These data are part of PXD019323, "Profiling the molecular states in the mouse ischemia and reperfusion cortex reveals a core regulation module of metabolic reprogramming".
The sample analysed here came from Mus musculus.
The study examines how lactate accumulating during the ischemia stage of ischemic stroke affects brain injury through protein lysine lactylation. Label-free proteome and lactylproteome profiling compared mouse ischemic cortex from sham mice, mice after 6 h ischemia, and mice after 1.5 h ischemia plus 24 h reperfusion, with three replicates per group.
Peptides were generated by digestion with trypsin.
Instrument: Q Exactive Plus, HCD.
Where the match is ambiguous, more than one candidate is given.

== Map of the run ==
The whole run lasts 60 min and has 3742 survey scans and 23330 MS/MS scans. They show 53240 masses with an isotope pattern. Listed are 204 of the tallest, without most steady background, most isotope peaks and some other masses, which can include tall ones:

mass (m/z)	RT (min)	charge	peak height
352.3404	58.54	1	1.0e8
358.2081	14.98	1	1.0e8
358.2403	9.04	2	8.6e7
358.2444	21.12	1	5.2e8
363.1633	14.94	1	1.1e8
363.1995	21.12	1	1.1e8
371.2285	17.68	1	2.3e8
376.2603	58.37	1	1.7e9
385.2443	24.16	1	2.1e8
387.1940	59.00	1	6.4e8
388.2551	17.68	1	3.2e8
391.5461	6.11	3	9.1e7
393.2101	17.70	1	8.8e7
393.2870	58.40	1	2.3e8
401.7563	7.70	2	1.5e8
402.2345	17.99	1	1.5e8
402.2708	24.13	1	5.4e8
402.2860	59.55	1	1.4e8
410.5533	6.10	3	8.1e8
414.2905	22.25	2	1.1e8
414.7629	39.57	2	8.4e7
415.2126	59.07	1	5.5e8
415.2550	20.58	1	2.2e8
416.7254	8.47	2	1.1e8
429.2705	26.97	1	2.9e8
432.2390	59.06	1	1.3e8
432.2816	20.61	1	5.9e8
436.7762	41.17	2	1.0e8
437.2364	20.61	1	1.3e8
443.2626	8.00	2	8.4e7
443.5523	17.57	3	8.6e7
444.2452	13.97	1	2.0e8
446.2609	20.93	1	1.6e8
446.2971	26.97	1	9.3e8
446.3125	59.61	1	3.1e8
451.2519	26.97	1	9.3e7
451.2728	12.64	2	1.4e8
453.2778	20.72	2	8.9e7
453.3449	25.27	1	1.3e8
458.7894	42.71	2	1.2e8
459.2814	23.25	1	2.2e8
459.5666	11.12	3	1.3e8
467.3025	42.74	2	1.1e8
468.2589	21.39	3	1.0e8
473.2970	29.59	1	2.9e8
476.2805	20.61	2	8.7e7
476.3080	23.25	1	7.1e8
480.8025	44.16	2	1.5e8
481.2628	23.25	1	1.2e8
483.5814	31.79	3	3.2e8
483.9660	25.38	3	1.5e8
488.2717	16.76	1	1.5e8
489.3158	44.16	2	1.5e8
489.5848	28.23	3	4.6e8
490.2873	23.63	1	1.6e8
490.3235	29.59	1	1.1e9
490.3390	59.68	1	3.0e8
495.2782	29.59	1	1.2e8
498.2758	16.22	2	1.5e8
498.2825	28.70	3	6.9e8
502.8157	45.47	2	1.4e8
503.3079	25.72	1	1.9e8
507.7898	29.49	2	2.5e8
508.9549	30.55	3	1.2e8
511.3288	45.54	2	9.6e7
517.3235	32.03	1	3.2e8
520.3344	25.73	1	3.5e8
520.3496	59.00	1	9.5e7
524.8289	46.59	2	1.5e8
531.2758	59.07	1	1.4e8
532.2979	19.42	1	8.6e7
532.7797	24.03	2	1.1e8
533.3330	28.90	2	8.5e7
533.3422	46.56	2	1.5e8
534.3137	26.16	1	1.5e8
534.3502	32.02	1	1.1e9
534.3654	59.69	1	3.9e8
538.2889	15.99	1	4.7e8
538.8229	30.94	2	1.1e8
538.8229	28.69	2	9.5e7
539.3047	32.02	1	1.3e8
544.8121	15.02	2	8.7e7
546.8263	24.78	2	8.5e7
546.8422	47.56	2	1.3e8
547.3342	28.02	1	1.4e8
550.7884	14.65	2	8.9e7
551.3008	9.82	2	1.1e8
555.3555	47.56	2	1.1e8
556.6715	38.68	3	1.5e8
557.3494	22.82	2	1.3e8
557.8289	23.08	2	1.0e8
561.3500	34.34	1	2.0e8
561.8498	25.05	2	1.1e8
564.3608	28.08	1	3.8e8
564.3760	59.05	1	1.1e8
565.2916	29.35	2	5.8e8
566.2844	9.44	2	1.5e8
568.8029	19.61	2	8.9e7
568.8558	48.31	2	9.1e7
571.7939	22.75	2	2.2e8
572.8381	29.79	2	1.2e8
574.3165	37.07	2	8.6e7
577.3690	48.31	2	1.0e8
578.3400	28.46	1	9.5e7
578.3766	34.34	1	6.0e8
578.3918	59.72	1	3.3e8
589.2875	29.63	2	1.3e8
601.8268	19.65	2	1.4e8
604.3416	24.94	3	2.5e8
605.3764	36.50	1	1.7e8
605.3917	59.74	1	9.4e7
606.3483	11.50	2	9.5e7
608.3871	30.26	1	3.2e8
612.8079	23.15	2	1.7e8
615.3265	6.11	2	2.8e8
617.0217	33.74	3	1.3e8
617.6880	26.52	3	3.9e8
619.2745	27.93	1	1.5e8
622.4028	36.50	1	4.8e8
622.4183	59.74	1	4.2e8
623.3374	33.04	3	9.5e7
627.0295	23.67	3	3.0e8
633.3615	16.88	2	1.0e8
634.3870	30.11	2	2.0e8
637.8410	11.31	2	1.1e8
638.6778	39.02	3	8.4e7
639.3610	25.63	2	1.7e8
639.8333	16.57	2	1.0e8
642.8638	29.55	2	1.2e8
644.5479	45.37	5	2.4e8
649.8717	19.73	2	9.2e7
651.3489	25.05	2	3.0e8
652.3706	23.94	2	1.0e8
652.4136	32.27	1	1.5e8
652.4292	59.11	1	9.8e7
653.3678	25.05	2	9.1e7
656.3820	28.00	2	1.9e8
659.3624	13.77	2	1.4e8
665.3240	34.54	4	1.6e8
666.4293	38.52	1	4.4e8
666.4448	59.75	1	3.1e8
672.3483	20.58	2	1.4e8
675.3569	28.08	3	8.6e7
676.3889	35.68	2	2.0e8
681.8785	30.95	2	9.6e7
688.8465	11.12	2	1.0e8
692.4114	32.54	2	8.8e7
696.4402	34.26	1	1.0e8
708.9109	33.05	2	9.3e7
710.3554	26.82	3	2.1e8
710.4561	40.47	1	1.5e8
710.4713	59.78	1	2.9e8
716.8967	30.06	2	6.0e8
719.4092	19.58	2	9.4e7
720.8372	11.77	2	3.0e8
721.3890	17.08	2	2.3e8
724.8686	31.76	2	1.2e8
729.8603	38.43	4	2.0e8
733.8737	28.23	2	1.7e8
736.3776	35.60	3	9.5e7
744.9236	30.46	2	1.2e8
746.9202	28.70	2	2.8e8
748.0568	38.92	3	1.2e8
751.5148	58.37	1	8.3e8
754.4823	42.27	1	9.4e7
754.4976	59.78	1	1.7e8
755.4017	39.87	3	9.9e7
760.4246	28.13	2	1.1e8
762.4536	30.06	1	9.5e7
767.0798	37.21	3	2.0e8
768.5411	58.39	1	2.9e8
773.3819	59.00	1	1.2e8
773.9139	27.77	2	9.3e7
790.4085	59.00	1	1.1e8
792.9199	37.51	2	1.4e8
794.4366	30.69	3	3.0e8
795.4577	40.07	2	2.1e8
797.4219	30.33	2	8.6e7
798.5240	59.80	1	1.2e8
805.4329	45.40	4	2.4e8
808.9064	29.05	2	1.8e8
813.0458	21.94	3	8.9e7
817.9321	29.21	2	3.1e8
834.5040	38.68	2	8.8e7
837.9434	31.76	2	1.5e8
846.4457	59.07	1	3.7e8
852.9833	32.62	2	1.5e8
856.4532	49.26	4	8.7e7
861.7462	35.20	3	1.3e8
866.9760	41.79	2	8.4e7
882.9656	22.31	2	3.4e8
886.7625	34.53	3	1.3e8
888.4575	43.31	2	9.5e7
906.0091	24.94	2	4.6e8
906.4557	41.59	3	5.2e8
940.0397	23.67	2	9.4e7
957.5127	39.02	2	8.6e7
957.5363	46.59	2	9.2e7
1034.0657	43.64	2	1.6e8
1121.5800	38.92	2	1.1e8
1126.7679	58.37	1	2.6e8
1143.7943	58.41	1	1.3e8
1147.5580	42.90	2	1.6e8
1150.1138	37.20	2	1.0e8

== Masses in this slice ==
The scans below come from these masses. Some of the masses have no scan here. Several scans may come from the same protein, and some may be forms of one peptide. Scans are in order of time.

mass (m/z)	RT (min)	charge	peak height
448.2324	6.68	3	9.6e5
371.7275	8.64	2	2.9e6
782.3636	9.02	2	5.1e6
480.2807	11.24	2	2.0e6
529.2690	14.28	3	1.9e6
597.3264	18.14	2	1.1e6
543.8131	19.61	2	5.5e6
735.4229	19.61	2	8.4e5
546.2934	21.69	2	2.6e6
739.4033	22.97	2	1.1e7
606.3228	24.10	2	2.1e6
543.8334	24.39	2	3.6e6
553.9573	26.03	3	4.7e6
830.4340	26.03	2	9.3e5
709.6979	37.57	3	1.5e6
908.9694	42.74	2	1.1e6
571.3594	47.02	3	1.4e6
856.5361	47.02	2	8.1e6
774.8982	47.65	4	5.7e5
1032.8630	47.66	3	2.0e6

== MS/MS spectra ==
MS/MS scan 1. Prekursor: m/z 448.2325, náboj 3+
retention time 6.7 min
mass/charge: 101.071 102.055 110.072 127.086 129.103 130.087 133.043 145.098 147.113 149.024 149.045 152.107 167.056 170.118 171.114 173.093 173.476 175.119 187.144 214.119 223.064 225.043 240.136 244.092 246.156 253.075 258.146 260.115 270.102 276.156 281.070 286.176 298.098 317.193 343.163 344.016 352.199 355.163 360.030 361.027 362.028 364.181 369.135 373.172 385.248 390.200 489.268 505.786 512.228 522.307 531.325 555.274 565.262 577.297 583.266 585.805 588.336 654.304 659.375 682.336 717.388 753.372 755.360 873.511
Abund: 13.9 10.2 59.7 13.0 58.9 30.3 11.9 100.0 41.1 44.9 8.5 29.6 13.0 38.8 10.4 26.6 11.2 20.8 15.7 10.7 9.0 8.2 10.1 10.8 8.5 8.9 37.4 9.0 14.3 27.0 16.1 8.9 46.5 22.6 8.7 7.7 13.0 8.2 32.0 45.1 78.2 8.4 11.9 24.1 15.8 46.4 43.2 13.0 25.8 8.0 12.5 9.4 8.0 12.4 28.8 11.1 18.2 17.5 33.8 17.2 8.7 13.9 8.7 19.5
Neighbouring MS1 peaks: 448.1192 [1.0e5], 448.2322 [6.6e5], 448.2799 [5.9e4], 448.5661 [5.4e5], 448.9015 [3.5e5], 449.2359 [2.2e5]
Proposed sequence: TAC[Carbamidomethyl]HK[hydroxyisobutyryl]AVVNEK
Match probability: 90%
Explained peaks: 145.098 is a2, 110.072 is immonium H, 129.103 is y1-H2O, 390.200 is y3, 489.268 is y4, 147.113 is y1, 258.146 is y2-H2O, 659.375 is y6, 130.087 is y1-NH3, 583.266 is AC[Carbamidomethyl]HK[hydroxyisobutyryl] internal, 276.156 is y2, 173.093 is b2, 512.228 is C[Carbamidomethyl]HK[hydroxyisobutyryl] internal, 373.172 is y3-NH3, 873.511 is y7, 588.336 is y5, 385.248 is K[hydroxyisobutyryl]AV internal, 505.786 is y8++, 133.043 is immonium C(cam), 369.135 is AC[Carbamidomethyl]H internal, 585.805 is y9++, 102.055 is immonium E, 343.163 is VNE internal, 755.360 is b6, 522.307 is HK[hydroxyisobutyryl]AV internal

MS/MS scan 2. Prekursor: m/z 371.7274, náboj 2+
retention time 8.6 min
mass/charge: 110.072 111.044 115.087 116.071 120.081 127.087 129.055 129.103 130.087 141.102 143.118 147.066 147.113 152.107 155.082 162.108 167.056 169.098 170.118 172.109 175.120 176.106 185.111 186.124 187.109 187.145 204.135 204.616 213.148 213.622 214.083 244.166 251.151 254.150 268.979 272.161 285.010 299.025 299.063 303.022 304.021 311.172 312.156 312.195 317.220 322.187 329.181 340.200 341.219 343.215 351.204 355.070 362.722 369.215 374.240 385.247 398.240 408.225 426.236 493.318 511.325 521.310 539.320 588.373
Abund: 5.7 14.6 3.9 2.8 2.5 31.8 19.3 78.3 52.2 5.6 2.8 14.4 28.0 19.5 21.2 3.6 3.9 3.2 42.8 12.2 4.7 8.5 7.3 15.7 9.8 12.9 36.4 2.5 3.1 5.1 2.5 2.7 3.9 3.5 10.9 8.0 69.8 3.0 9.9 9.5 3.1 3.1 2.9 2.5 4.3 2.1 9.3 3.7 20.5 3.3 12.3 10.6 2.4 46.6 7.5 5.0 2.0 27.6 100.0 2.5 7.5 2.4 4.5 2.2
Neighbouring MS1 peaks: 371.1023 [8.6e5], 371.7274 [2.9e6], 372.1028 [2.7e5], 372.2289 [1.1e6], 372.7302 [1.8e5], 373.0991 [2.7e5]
Proposed sequence: PITNLGK
Match probability: 60%
Explained peaks: 426.236 is b4, 129.103 is y1-H2O, 130.087 is y1-NH3, 204.135 is y2, 147.113 is y1, 408.225 is b4-H2O, 186.124 is y2-H2O, 187.109 is y2-NH3, 329.181 is ITN internal, 511.325 is a5, 539.320 is b5, 317.220 is y3, 311.172 is ITN-H2O internal, 312.195 is b3, 521.310 is b5-H2O, 362.722 is parent-H2O++, 398.240 is a4

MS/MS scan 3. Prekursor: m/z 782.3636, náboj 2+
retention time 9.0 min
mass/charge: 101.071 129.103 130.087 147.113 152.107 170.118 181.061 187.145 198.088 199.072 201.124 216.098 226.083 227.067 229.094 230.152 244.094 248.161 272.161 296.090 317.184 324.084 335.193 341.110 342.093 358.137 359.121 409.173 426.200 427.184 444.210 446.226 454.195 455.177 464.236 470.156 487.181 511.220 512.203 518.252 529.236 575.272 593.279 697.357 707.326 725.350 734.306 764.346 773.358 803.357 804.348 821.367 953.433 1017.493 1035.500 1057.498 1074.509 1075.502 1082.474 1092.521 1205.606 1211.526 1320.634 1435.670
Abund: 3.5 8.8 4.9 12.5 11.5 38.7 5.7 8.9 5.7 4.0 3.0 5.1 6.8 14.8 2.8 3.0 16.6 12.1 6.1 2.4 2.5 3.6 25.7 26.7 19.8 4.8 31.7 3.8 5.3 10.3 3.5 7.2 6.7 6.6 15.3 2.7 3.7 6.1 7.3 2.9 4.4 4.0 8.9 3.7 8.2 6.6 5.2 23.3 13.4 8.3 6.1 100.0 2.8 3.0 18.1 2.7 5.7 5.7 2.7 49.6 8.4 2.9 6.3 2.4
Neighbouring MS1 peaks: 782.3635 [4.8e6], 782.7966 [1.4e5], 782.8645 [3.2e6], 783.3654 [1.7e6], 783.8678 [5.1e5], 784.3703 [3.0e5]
Proposed sequence: QDDLGK[hydroxyisobutyryl]GGNEESTK
Match probability: 90%
Explained peaks: 821.367 is y8, 1092.521 is y10, 359.121 is b3, 341.110 is b3-H2O, 335.193 is y3, 764.346 is y7, 342.093 is b3-NH3, 1035.500 is y9, 244.094 is b2, 464.236 is y4, 227.067 is b2-NH3, 773.358 is parent-H2O++, 147.113 is y1, 248.161 is y2, 593.279 is y5, 129.103 is y1-H2O, 1205.606 is y11, 803.357 is y8-H2O, 707.326 is y6, 512.203 is b5-NH3, 446.226 is y4-H2O, 226.083 is b2-H2O, 454.195 is b4-H2O, 725.350 is b6-H2O, 455.177 is b4-NH3, 1320.634 is y12, 272.161 is GK[hydroxyisobutyryl] internal, 511.220 is b5-H2O, 1075.502 is y10-NH3, 1074.509 is y10-H2O, 216.098 is a2, 130.087 is y1-NH3, 358.137 is GGNE internal, 575.272 is y5-H2O, 101.071 is a1, 230.152 is y2-H2O, 1017.493 is y9-H2O, 518.252 is y9++, 1211.526 is b11-H2O, 953.433 is b9-H2O, 229.094 is GGN internal, 1082.474 is b10-H2O, 317.184 is y3-H2O, 1435.670 is y13

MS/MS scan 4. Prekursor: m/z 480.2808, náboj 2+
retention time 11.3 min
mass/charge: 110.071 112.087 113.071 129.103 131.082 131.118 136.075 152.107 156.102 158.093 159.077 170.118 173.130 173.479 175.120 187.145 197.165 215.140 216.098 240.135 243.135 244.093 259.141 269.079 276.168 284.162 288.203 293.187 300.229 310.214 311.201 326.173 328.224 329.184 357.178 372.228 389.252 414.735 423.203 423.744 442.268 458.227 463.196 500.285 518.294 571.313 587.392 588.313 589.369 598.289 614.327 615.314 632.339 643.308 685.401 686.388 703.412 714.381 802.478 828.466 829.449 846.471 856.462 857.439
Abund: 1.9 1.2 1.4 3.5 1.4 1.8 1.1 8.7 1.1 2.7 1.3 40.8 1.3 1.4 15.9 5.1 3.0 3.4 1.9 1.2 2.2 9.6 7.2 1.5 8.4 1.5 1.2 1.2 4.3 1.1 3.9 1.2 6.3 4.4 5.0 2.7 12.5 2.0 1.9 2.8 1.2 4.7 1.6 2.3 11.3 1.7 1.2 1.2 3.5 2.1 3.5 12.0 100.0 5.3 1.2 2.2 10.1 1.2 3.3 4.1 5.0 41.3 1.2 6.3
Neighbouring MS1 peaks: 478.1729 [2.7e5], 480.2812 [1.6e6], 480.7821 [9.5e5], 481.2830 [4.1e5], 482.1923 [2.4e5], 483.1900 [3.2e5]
Proposed sequence: LK[hydroxyisobutyryl]NEITR
Match probability: 90%
Explained peaks: 632.339 is y5, 846.471 is y6, 175.120 is y1, 389.252 is y3, 615.314 is y5-NH3, 518.294 is y4, 244.093 is NE internal, 276.168 is y2, 259.141 is y2-NH3, 328.224 is b2, 187.145 is IT-CO internal, 829.449 is y6-NH3, 357.178 is NEI internal, 458.227 is K[hydroxyisobutyryl]NE internal, 329.184 is K[hydroxyisobutyryl]N internal, 300.229 is a2, 828.466 is y6-H2O, 311.201 is b2-NH3, 614.327 is y5-H2O, 215.140 is IT internal, 423.744 is y6++, 158.093 is y1-NH3, 372.228 is y3-NH3, 500.285 is y4-H2O, 243.135 is EI internal, 414.735 is y6-H2O++, 216.098 is NE-CO internal, 571.313 is b4, 112.087 is immonium R-NH3, 442.268 is b3, 310.214 is b2-H2O

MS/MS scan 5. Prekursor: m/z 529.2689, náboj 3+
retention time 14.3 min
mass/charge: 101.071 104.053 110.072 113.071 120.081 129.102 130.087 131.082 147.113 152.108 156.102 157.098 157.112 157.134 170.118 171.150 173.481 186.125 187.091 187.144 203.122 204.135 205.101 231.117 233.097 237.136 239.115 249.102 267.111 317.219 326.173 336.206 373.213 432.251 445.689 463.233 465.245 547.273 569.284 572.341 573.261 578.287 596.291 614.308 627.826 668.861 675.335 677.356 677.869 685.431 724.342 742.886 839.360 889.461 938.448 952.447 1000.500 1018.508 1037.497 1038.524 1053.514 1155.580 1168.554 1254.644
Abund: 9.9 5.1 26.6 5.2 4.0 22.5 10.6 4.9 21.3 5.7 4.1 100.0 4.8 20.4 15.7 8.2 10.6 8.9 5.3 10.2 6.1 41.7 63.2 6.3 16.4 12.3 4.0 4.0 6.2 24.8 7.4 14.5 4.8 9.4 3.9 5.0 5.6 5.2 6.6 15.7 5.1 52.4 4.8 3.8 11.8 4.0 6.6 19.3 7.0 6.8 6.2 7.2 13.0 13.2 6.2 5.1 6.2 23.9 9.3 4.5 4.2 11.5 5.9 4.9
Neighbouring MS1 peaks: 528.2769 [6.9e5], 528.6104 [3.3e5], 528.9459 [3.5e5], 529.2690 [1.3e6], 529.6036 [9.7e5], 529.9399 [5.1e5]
Proposed sequence: TMVVHEK[hydroxyisobutyryl]QDDLGK
Match probability: 90%
Explained peaks: 205.101 is a2, 578.287 is y9++, 204.135 is y2, 110.072 is immonium H, 317.219 is y3, 1018.508 is y8, 129.102 is y1-H2O, 147.113 is y1, 677.356 is y11++, 233.097 is b2, 336.206 is VVH internal, 889.461 is y7, 237.136 is VH internal, 627.826 is y10++, 1155.580 is y9, 130.087 is y1-NH3, 101.071 is immonium Q, 432.251 is y4, 186.125 is y2-H2O, 742.886 is y12++, 569.284 is y9-H2O++, 675.335 is y6, 231.117 is MV internal, 267.111 is HE internal, 1000.500 is y8-H2O, 203.122 is MV-CO internal, 465.245 is VVHE internal, 547.273 is y5, 104.053 is immonium M, 1254.644 is y10, 239.115 is HE-CO internal

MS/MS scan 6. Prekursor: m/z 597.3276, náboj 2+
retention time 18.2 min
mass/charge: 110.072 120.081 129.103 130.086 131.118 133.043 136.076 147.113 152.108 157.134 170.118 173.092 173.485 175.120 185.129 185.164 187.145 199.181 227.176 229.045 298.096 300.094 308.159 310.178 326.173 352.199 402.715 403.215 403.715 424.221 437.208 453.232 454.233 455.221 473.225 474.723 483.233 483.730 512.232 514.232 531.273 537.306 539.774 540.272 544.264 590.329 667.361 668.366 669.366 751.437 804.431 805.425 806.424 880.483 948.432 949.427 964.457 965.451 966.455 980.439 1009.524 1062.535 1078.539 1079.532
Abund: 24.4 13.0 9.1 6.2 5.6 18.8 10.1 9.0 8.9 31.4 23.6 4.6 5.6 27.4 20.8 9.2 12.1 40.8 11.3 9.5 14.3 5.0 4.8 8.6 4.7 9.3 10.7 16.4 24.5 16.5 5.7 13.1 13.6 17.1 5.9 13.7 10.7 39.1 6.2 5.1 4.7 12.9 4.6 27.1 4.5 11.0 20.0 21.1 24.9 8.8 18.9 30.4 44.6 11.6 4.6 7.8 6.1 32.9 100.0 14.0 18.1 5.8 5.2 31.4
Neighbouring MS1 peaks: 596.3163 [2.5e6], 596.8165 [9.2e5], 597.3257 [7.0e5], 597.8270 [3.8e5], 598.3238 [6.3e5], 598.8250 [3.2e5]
Proposed sequence: LAEEK[hydroxyisobutyryl]LNYK
Match probability: 75%
Explained peaks: 157.134 is a2, 185.129 is b2, 1009.524 is y7, 424.221 is y3, 537.306 is y4, 880.483 is y6, 136.076 is immonium Y, 129.103 is y1-H2O, 147.113 is y1, 751.437 is y5, 310.178 is y2, 130.086 is y1-NH3

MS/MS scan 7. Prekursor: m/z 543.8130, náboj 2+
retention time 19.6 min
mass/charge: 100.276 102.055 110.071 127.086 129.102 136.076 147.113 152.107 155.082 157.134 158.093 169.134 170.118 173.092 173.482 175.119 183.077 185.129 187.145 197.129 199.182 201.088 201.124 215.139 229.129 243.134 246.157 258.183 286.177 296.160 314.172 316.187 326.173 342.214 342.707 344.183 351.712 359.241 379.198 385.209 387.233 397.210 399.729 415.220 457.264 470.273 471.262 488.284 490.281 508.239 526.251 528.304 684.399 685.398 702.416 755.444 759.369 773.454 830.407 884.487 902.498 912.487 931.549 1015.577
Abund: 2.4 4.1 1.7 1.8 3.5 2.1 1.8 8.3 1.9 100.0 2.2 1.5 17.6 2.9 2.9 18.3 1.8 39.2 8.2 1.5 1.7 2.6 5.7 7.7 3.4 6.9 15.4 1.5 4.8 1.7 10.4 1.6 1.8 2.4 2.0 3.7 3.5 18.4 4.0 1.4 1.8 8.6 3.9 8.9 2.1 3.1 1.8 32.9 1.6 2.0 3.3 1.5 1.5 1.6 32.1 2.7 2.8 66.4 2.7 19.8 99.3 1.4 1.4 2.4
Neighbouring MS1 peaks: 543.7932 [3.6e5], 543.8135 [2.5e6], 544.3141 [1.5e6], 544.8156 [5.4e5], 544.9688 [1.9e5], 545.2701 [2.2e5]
Proposed sequence: ALEAK[hydroxyisobutyryl]ELAR
Match probability: 90%
Explained peaks: 157.134 is a2, 902.498 is y7, 773.454 is y6, 185.129 is b2, 488.284 is y4, 702.416 is y5, 884.487 is y7-H2O, 359.241 is y3, 175.119 is y1, 246.157 is y2, 314.172 is b3, 415.220 is EAK[hydroxyisobutyryl] internal, 397.210 is EAK[hydroxyisobutyryl]-H2O internal, 215.139 is LE-CO internal, 243.134 is LE internal, 286.177 is a3, 102.055 is immonium E, 344.183 is K[hydroxyisobutyryl]E internal, 351.712 is y5++, 229.129 is y2-NH3, 470.273 is y4-H2O, 173.092 is EA-CO internal, 755.444 is y6-H2O, 201.088 is EA internal, 342.214 is y3-NH3, 1015.577 is y8, 158.093 is y1-NH3, 457.264 is K[hydroxyisobutyryl]EL internal, 342.707 is y5-H2O++, 471.262 is y4-NH3, 387.233 is y6++, 326.173 is K[hydroxyisobutyryl]E-H2O internal, 183.077 is EA-H2O internal, 296.160 is b3-H2O, 316.187 is K[hydroxyisobutyryl]E-CO internal, 528.304 is LEAK[hydroxyisobutyryl] internal, 684.399 is y5-H2O, 385.209 is b4

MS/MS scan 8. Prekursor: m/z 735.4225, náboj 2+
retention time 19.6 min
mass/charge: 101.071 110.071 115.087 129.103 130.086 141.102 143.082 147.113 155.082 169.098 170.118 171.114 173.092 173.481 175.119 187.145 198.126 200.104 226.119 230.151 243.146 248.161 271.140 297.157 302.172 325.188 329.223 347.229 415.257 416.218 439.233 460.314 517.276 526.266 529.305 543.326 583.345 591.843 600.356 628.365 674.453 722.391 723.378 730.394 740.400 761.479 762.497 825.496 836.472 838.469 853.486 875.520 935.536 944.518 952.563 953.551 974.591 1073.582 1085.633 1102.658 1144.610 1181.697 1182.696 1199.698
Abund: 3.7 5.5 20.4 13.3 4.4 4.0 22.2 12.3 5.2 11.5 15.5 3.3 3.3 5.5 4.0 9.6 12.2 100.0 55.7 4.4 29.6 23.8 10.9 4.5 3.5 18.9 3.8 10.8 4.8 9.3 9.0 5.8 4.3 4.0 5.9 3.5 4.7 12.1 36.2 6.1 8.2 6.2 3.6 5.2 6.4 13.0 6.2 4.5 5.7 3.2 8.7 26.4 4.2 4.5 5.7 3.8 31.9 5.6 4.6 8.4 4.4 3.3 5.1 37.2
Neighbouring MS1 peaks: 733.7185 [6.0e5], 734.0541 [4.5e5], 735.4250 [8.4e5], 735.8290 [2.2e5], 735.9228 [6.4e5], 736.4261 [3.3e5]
Proposed sequence: AAGAPQVNSK[hydroxyisobutyryl]LVTK
Match probability: 90%
Explained peaks: 200.104 is b3, 226.119 is PQ internal, 1199.698 is y10, 600.356 is y10++, 974.591 is y8, 243.146 is a4, 875.520 is y7, 248.161 is y2, 143.082 is b2, 115.087 is a2, 325.188 is PQV internal, 129.103 is y1-H2O, 761.479 is y6, 147.113 is y1, 198.126 is PQ-CO internal, 591.843 is y10-NH3++, 169.098 is AP internal, 271.140 is b4, 347.229 is y3, 416.218 is NSK[hydroxyisobutyryl] internal, 439.233 is PQVN internal, 1102.658 is y9, 674.453 is y5, 740.400 is PQVNSK[hydroxyisobutyryl] internal, 460.314 is y4, 415.257 is SK[hydroxyisobutyryl]L internal, 1085.633 is y9-NH3, 297.157 is APQ internal, 230.151 is y2-H2O, 130.086 is y1-NH3, 141.102 is AP-CO internal, 526.266 is PQVNS internal, 329.223 is y3-H2O, 101.071 is immonium Q, 302.172 is SK[hydroxyisobutyryl] internal, 1181.697 is y10-H2O

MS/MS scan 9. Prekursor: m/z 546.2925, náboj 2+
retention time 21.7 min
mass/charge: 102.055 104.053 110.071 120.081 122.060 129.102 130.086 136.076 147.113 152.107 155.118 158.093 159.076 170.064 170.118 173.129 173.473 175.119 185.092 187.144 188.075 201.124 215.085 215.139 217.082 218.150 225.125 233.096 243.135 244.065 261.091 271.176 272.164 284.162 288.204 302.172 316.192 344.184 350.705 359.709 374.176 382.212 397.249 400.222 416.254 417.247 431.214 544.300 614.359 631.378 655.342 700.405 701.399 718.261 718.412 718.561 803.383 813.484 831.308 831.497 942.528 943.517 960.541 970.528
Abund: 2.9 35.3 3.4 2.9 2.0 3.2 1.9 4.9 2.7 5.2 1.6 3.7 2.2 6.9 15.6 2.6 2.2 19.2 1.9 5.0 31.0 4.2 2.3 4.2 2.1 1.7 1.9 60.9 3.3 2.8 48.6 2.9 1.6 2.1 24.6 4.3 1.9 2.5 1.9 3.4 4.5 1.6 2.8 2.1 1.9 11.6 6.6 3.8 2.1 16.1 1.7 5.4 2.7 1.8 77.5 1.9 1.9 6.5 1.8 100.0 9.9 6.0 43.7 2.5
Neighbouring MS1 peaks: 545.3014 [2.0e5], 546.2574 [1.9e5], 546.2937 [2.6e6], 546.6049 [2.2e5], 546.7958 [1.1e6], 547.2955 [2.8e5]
Proposed sequence: MELSK[hydroxyisobutyryl]EIR
Match probability: 90%
Explained peaks: 831.497 is y6, 718.412 is y5, 233.096 is a2, 261.091 is b2, 960.541 is y7, 104.053 is immonium M, 288.204 is y2, 175.119 is y1, 631.378 is y4, 417.247 is y3, 942.528 is y7-H2O, 431.214 is SK[hydroxyisobutyryl]E internal, 813.484 is y6-H2O, 943.517 is y7-NH3, 700.405 is y5-H2O, 374.176 is b3, 302.172 is SK[hydroxyisobutyryl] internal, 215.139 is EL-CO internal, 201.124 is LS internal, 544.300 is ELSK[hydroxyisobutyryl] internal, 158.093 is y1-NH3, 359.709 is y5++, 243.135 is EL internal, 271.176 is y2-NH3, 102.055 is immonium E, 173.129 is LS-CO internal, 344.184 is K[hydroxyisobutyryl]E internal, 284.162 is SK[hydroxyisobutyryl]-H2O internal, 400.222 is y3-NH3, 225.125 is EL-H2O internal, 350.705 is y5-H2O++, 416.254 is y6++, 316.192 is y4++

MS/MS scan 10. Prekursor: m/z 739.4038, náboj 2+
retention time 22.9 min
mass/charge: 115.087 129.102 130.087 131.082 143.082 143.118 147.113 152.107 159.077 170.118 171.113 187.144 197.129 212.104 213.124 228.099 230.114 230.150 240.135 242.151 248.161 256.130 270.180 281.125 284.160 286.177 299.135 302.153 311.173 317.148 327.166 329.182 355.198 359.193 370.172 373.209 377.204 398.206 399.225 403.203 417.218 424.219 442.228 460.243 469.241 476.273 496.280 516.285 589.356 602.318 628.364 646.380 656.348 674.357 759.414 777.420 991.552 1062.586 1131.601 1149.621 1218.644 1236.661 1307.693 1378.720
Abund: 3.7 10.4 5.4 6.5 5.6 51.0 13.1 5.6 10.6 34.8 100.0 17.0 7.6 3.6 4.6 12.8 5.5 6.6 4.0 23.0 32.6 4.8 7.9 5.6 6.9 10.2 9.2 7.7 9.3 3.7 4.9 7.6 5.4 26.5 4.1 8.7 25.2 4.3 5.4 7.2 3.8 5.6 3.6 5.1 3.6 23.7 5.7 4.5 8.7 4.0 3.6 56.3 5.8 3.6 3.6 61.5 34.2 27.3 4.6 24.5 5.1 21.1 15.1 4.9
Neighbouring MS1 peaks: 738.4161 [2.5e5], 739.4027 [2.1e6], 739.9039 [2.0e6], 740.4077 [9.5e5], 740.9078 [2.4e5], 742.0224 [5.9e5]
Proposed sequence: VAASSAK[hydroxyisobutyryl]MGLVETK
Match probability: 90%
Explained peaks: 171.113 is b2, 777.420 is y7, 646.380 is y6, 143.118 is a2, 991.552 is y8, 248.161 is y2, 1062.586 is y9, 359.193 is y3-H2O, 377.204 is y3, 1149.621 is y10, 476.273 is y4, 242.151 is b3, 1236.661 is y11, 1307.693 is y12, 147.113 is y1, 159.077 is AS internal, 129.102 is y1-H2O, 286.177 is AK[hydroxyisobutyryl] internal, 311.173 is b4-H2O, 589.356 is y5, 373.209 is SAK[hydroxyisobutyryl] internal, 270.180 is GLV internal, 302.153 is MGL internal, 329.182 is b4, 403.203 is K[hydroxyisobutyryl]MG internal, 230.150 is y2-H2O, 131.082 is AS-CO internal, 496.280 is y8++, 143.082 is AA internal, 230.114 is AAS internal, 130.087 is y1-NH3, 355.198 is SAK[hydroxyisobutyryl]-H2O internal, 399.225 is GLVE internal, 460.243 is SSAK[hydroxyisobutyryl] internal, 1218.644 is y11-H2O, 1378.720 is y13, 1131.601 is y10-H2O, 516.285 is K[hydroxyisobutyryl]MGL internal, 398.206 is b5-H2O, 417.218 is AK[hydroxyisobutyryl]M internal, 115.087 is AA-CO internal, 317.148 is AASS internal, 212.104 is AAS-H2O internal, 628.364 is y6-H2O, 759.414 is y7-H2O, 469.241 is b6-H2O

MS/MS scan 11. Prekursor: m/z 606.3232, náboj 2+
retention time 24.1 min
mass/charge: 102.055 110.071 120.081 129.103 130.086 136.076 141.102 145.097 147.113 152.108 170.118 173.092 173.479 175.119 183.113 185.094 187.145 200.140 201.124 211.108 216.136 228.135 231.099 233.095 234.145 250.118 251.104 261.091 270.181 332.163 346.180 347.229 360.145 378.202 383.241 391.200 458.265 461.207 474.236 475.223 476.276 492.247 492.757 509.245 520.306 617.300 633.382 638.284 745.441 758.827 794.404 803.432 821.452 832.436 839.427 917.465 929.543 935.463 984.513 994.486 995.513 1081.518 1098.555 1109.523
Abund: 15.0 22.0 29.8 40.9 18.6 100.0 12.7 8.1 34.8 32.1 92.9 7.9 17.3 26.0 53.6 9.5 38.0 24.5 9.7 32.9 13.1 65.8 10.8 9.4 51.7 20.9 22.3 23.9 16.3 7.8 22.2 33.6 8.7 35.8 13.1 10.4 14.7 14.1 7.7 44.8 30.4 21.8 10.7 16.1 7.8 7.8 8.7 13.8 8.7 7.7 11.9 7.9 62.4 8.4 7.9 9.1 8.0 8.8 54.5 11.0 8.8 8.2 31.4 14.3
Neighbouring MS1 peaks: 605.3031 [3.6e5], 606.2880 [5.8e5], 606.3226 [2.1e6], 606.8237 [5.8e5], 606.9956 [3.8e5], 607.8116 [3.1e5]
Proposed sequence: LNYK[hydroxyisobutyryl]MELSK
Match probability: 90%
Explained peaks: 136.076 is immonium Y, 228.135 is b2, 821.452 is y6, 984.513 is y7, 183.113 is LS-H2O internal, 234.145 is y2, 475.223 is K[hydroxyisobutyryl]ME internal, 129.103 is y1-H2O, 378.202 is YK[hydroxyisobutyryl] internal, 147.113 is y1, 347.229 is y3, 211.108 is b2-NH3, 1098.555 is y8, 476.276 is y4, 200.140 is a2, 261.091 is ME internal, 346.180 is K[hydroxyisobutyryl]M internal, 492.247 is NYK[hydroxyisobutyryl] internal, 130.086 is y1-NH3, 509.245 is YK[hydroxyisobutyryl]M internal, 102.055 is immonium E, 458.265 is y4-H2O, 461.207 is MELS internal, 638.284 is YK[hydroxyisobutyryl]ME internal, 216.136 is y2-H2O, 492.757 is y7++, 391.200 is b3, 201.124 is LS internal, 233.095 is ME-CO internal, 1081.518 is y8-NH3, 803.432 is y6-H2O

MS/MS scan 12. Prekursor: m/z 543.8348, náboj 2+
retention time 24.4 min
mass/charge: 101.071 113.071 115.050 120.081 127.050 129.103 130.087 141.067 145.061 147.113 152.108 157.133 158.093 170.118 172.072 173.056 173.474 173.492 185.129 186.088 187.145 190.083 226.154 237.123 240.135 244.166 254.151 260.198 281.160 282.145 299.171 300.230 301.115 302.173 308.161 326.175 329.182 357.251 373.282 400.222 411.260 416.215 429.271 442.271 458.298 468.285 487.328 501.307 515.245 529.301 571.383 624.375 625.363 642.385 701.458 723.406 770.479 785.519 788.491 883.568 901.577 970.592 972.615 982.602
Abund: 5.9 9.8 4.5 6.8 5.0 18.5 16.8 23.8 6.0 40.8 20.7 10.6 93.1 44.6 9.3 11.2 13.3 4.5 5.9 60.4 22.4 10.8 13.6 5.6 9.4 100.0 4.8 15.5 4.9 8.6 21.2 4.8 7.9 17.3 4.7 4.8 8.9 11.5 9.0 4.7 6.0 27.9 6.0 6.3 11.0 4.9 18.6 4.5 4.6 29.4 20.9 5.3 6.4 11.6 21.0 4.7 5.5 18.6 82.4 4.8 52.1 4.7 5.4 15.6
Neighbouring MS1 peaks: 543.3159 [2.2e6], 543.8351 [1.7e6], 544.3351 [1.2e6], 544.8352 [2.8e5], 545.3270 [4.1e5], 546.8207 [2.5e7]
Proposed sequence: NALSK[hydroxyisobutyryl]NLLK
Match probability: 90%
Explained peaks: 244.166 is y4++, 158.093 is a2, 788.491 is y6, 186.088 is b2, 901.577 is y7, 147.113 is y1, 529.301 is LSK[hydroxyisobutyryl]N internal, 416.215 is SK[hydroxyisobutyryl]N internal, 299.171 is b3, 701.458 is y5, 487.328 is y4, 129.103 is y1-H2O, 302.173 is SK[hydroxyisobutyryl] internal, 130.087 is y1-NH3, 260.198 is y2, 157.133 is AL-CO internal, 373.282 is y3, 329.182 is K[hydroxyisobutyryl]N internal, 282.145 is b3-NH3, 442.271 is K[hydroxyisobutyryl]NL internal, 185.129 is AL internal, 770.479 is y6-H2O, 972.615 is y8, 281.160 is b3-H2O, 883.568 is y7-H2O

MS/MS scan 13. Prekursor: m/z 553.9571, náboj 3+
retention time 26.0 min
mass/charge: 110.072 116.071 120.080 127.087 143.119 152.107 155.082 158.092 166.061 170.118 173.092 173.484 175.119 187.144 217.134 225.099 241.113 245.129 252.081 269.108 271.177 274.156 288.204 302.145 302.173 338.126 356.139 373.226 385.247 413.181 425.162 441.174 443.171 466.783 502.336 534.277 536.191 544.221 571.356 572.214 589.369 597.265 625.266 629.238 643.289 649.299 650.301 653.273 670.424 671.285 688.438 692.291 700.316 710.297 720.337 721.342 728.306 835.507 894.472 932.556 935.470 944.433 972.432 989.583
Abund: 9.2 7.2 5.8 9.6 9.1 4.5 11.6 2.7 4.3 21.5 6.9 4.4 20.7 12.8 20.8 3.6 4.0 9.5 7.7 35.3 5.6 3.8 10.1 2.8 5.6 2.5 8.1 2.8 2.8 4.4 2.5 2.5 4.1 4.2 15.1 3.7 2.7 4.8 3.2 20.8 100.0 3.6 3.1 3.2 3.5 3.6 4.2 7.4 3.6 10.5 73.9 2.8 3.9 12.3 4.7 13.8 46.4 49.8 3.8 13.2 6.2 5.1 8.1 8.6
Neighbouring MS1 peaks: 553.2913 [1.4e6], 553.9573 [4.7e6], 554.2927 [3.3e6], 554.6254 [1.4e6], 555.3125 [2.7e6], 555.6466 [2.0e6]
Proposed sequence: MHSSEVGPFVSK[hydroxyisobutyryl]IR
Match probability: 90%
Explained peaks: 589.369 is y4, 688.438 is y5, 835.507 is y6, 728.306 is b7, 269.108 is b2, 572.214 is b5, 217.134 is PF-CO internal, 175.119 is y1, 502.336 is y3, 932.556 is y7, 710.297 is b7-H2O, 155.082 is GP internal, 671.285 is b6, 288.204 is y2, 127.087 is GP-CO internal, 245.129 is PF internal, 110.072 is immonium H, 989.583 is y8, 356.139 is b3, 972.432 is b9, 653.273 is b6-H2O, 120.080 is immonium F, 302.173 is SK[hydroxyisobutyryl] internal, 271.177 is y2-NH3, 944.433 is a9, 544.221 is a5, 413.181 is b8++, 466.783 is y7++, 443.171 is b4, 241.113 is a2, 700.316 is a7, 225.099 is HS internal, 670.424 is y5-H2O, 643.289 is a6, 571.356 is y4-H2O, 158.092 is y1-NH3, 425.162 is b4-H2O, 441.174 is HSSE internal, 338.126 is b3-H2O

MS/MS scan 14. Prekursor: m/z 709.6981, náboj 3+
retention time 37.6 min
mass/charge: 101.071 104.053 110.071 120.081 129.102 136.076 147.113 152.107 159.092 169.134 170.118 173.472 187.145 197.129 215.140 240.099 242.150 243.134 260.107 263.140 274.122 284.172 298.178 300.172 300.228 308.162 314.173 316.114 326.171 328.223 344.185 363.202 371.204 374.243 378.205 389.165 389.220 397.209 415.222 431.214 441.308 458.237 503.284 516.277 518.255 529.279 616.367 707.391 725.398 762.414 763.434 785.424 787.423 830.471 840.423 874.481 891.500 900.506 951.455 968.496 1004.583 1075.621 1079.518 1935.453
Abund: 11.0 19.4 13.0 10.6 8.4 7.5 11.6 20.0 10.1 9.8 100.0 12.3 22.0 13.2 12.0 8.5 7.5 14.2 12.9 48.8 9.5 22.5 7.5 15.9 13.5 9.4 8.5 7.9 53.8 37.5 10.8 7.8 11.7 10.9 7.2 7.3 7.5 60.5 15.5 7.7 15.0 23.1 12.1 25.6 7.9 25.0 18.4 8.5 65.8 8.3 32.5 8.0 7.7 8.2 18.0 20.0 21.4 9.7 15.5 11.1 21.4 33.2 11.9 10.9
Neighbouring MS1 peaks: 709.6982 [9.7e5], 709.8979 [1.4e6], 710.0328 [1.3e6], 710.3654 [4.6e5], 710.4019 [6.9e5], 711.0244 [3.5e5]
Proposed sequence: LK[hydroxyisobutyryl]LWMAAMQQDPVASSHK
Match probability: 90%
Explained peaks: 725.398 is y7, 328.223 is b2, 516.277 is b8++, 529.279 is y5, 458.237 is y4, 284.172 is y2, 104.053 is immonium M, 840.423 is y8, 951.455 is y9-NH3, 441.308 is b3, 300.228 is a2, 110.071 is immonium H, 1079.518 is y10-NH3, 371.204 is y3, 147.113 is y1, 101.071 is immonium Q, 159.092 is immonium W, 900.506 is b7, 274.122 is MAA internal, 707.391 is y7-H2O, 129.102 is y1-H2O, 363.202 is y7++, 431.214 is LWM internal, 389.165 is WMA internal

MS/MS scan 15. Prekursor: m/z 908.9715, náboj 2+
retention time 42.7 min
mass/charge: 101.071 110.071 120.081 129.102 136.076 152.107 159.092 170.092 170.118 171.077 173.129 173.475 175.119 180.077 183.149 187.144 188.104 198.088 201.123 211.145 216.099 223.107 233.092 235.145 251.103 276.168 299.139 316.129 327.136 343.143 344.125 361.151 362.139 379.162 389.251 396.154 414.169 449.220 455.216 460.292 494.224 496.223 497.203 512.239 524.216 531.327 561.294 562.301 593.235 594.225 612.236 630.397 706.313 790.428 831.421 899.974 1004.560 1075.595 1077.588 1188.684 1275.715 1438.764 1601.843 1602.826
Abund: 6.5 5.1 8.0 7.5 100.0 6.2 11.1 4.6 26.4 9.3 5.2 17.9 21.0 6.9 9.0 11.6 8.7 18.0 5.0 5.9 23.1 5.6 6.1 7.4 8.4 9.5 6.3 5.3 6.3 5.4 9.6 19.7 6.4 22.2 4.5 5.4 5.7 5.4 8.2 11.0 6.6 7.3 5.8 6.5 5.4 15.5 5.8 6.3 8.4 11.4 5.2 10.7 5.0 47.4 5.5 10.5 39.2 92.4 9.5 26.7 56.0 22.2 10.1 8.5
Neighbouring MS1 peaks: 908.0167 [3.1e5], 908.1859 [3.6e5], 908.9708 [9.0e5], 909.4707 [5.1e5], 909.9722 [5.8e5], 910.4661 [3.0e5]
Proposed sequence: QSYYSIAK[hydroxyisobutyryl]C[Carbamidomethyl]VAALTR
Match probability: 90%
Explained peaks: 136.076 is immonium Y, 1075.595 is y9, 1275.715 is y11, 790.428 is y7, 1004.560 is y8, 1188.684 is y10, 216.099 is b2, 379.162 is b3, 175.119 is y1, 361.151 is b3-H2O, 198.088 is b2-H2O, 531.327 is y5, 460.292 is y4, 630.397 is y6, 899.974 is parent-H2O++, 1601.843 is y13, 276.168 is y2, 188.104 is a2, 251.103 is SY internal, 101.071 is a1, 362.139 is b3-NH3, 299.139 is YY-CO internal, 327.136 is YY internal, 233.092 is SY-H2O internal, 414.169 is SYY internal, 223.107 is SY-CO internal, 524.216 is b4-H2O, 396.154 is SYY-H2O internal, 173.129 is SI-CO internal, 612.236 is b5-NH3, 201.123 is SI internal, 389.251 is y3

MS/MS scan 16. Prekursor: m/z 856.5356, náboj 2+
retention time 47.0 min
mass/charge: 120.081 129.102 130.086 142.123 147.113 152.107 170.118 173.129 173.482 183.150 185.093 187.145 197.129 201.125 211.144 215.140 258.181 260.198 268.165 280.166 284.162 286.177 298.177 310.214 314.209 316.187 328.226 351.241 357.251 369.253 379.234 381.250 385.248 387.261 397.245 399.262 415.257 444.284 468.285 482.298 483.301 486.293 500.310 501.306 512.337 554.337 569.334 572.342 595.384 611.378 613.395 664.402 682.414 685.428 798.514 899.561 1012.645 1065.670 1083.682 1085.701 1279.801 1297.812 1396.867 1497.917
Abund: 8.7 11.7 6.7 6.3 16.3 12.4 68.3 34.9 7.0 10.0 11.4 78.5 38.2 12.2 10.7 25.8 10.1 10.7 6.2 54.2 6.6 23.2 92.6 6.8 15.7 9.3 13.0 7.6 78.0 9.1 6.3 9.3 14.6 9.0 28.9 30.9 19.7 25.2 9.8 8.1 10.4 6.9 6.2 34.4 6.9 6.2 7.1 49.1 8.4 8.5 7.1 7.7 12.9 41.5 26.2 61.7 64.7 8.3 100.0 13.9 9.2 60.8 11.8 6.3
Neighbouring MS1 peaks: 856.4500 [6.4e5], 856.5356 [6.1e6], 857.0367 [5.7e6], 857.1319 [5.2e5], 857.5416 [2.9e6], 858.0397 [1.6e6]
Proposed sequence: LTTVK[hydroxyisobutyryl]ALTLIAGSPLK
Match probability: 90%
Explained peaks: 1083.682 is y11, 298.177 is b3-H2O, 187.145 is a2, 357.251 is y3, 1012.645 is y10, 899.561 is y9, 1297.812 is y12, 572.342 is y6, 685.428 is y7, 197.129 is b2-H2O, 173.129 is TV-CO internal, 501.306 is y5, 399.262 is K[hydroxyisobutyryl]AL internal, 397.245 is b4-H2O, 798.514 is y8, 215.140 is b2, 444.284 is y4, 286.177 is K[hydroxyisobutyryl]A internal, 415.257 is b4, 147.113 is y1, 314.209 is VK[hydroxyisobutyryl] internal, 385.248 is VK[hydroxyisobutyryl]A internal, 328.226 is LTL internal, 682.414 is b6-H2O, 201.125 is TV internal, 129.102 is y1-H2O, 185.093 is SP internal, 260.198 is y2, 211.144 is PL internal, 258.181 is K[hydroxyisobutyryl]A-CO internal, 183.150 is PL-CO internal, 316.187 is b3, 1279.801 is y12-H2O, 387.261 is a4, 611.378 is b5-H2O, 1065.670 is y11-H2O, 486.293 is TVK[hydroxyisobutyryl]A internal, 310.214 is LTL-H2O internal, 130.086 is y1-NH3, 554.337 is y6-H2O, 500.310 is K[hydroxyisobutyryl]ALT internal

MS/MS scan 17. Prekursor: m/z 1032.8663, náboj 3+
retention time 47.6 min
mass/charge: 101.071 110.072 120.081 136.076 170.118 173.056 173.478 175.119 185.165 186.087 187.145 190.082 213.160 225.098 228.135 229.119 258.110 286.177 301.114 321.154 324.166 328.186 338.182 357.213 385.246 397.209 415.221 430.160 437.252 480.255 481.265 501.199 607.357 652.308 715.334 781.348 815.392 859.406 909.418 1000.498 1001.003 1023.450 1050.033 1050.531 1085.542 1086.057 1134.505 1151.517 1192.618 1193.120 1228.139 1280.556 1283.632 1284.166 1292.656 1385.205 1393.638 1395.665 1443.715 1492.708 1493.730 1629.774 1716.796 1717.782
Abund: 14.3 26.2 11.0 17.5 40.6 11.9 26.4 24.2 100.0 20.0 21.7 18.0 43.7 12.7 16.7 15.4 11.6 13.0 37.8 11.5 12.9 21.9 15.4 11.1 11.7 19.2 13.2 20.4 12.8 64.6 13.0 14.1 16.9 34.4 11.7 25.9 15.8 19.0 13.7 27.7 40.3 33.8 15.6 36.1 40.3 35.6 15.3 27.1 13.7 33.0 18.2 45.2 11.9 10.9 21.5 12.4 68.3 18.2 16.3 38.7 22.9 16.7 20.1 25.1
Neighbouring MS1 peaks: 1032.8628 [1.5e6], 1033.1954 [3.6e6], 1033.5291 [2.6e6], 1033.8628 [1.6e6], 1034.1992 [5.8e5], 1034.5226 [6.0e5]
Proposed sequence: VLDGQEAK[hydroxyisobutyryl]AVGLISHVLEQNQEGDAAYR
Match probability: 90%
Explained peaks: 185.165 is a2, 1393.638 is y12, 480.255 is y4, 1280.556 is y11, 213.160 is b2, 1001.003 is y18++ iso1, 1085.542 is y20++, 1492.708 is y13, 301.114 is DGQ internal, 1050.531 is y19++ iso1, 652.308 is y6, 1023.450 is y9, 1193.120 is y21++ iso1, 1000.498 is y18++, 1151.517 is y10, 110.072 is immonium H, 781.348 is y7, 175.119 is y1, 328.186 is b3, 1292.656 is y23++, 430.160 is DGQE internal, 1716.796 is y15, 186.087 is GQ internal, 397.209 is EAK[hydroxyisobutyryl]-H2O internal, 1228.139 is y22++, 136.076 is immonium Y, 1629.774 is y14, 228.135 is AVG internal, 815.392 is y14++, 1050.033 is y19++, 229.119 is LD internal, 338.182 is y2, 101.071 is immonium Q, 909.418 is y8, 1192.618 is y21++, 415.221 is EAK[hydroxyisobutyryl] internal, 286.177 is AK[hydroxyisobutyryl] internal, 324.166 is SHV internal, 437.252 is ISHV internal, 225.098 is SH internal, 1385.205 is y25++, 173.056 is DG internal, 385.246 is K[hydroxyisobutyryl]AV internal, 258.110 is QE internal, 321.154 is y2-NH3, 357.213 is AK[hydroxyisobutyryl]A internal

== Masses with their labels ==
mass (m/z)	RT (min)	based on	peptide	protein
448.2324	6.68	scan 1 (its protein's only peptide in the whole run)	TAC[Carbamidomethyl]HK[hydroxyisobutyryl]AVVNEK	Mon2 (rests on one peptide)
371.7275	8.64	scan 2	PITNLGK (uncertain)	-
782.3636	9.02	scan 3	QDDLGK[hydroxyisobutyryl]GGNEESTK	Sod1
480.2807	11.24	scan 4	LK[hydroxyisobutyryl]NEITR	Cand1
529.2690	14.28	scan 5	TMVVHEK[hydroxyisobutyryl]QDDLGK	Sod1
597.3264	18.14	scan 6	LAEEK[hydroxyisobutyryl]LNYK (uncertain)	Stmn3, if the peptide is right
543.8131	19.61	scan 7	ALEAK[hydroxyisobutyryl]ELAR	Itsn1
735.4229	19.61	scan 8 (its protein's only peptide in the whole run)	AAGAPQVNSK[hydroxyisobutyryl]LVTK	Ppp1r9b (rests on one peptide)
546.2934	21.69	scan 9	MELSK[hydroxyisobutyryl]EIR	Stmn3
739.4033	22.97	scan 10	VAASSAK[hydroxyisobutyryl]MGLVETK	Auh
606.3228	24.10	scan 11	LNYK[hydroxyisobutyryl]MELSK	Stmn3
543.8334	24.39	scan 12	NALSK[hydroxyisobutyryl]NLLK	Auh
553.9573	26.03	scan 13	MHSSEVGPFVSK[hydroxyisobutyryl]IR	Auh
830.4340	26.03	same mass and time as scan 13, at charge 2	MHSSEVGPFVSK[hydroxyisobutyryl]IR	Auh
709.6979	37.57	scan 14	LK[hydroxyisobutyryl]LWMAAMQQDPVASSHK	Gsto1
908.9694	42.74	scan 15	QSYYSIAK[hydroxyisobutyryl]C[Carbamidomethyl]VAALTR	Cand1
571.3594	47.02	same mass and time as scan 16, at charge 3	LTTVK[hydroxyisobutyryl]ALTLIAGSPLK	Cand1
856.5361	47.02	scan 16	LTTVK[hydroxyisobutyryl]ALTLIAGSPLK	Cand1
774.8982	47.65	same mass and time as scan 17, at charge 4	VLDGQEAK[hydroxyisobutyryl]AVGLISHVLEQNQEGDAAYR	Auh
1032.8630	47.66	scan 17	VLDGQEAK[hydroxyisobutyryl]AVGLISHVLEQNQEGDAAYR	Auh

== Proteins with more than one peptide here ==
- Scans 3 and 5: 2 peptides of Superoxide dismutase [Cu-Zn] (Sod1, P08228). These scans cover residues 117-137 of its 154 residues.
- Scans 4, 15 and 16: 3 peptides of Cullin-associated NEDD8-dissociated protein 1 (Cand1, Q6ZQ38). These scans cover residues 619-641 and 794-808 of its 1230 residues.
- Scans 9 and 11: 2 peptides of Stathmin-3 (Stmn3, O70166). These scans cover residues 136-147 of its 180 residues. Scan 6 may belong here too.
- Scans 10, 12, 13 and 17: 4 peptides of Methylglutaconyl-CoA hydratase, mitochondrial (Auh, Q9JLZ3). These scans cover residues 76-84, 124-137, 173-186 and 217-244 of its 314 residues.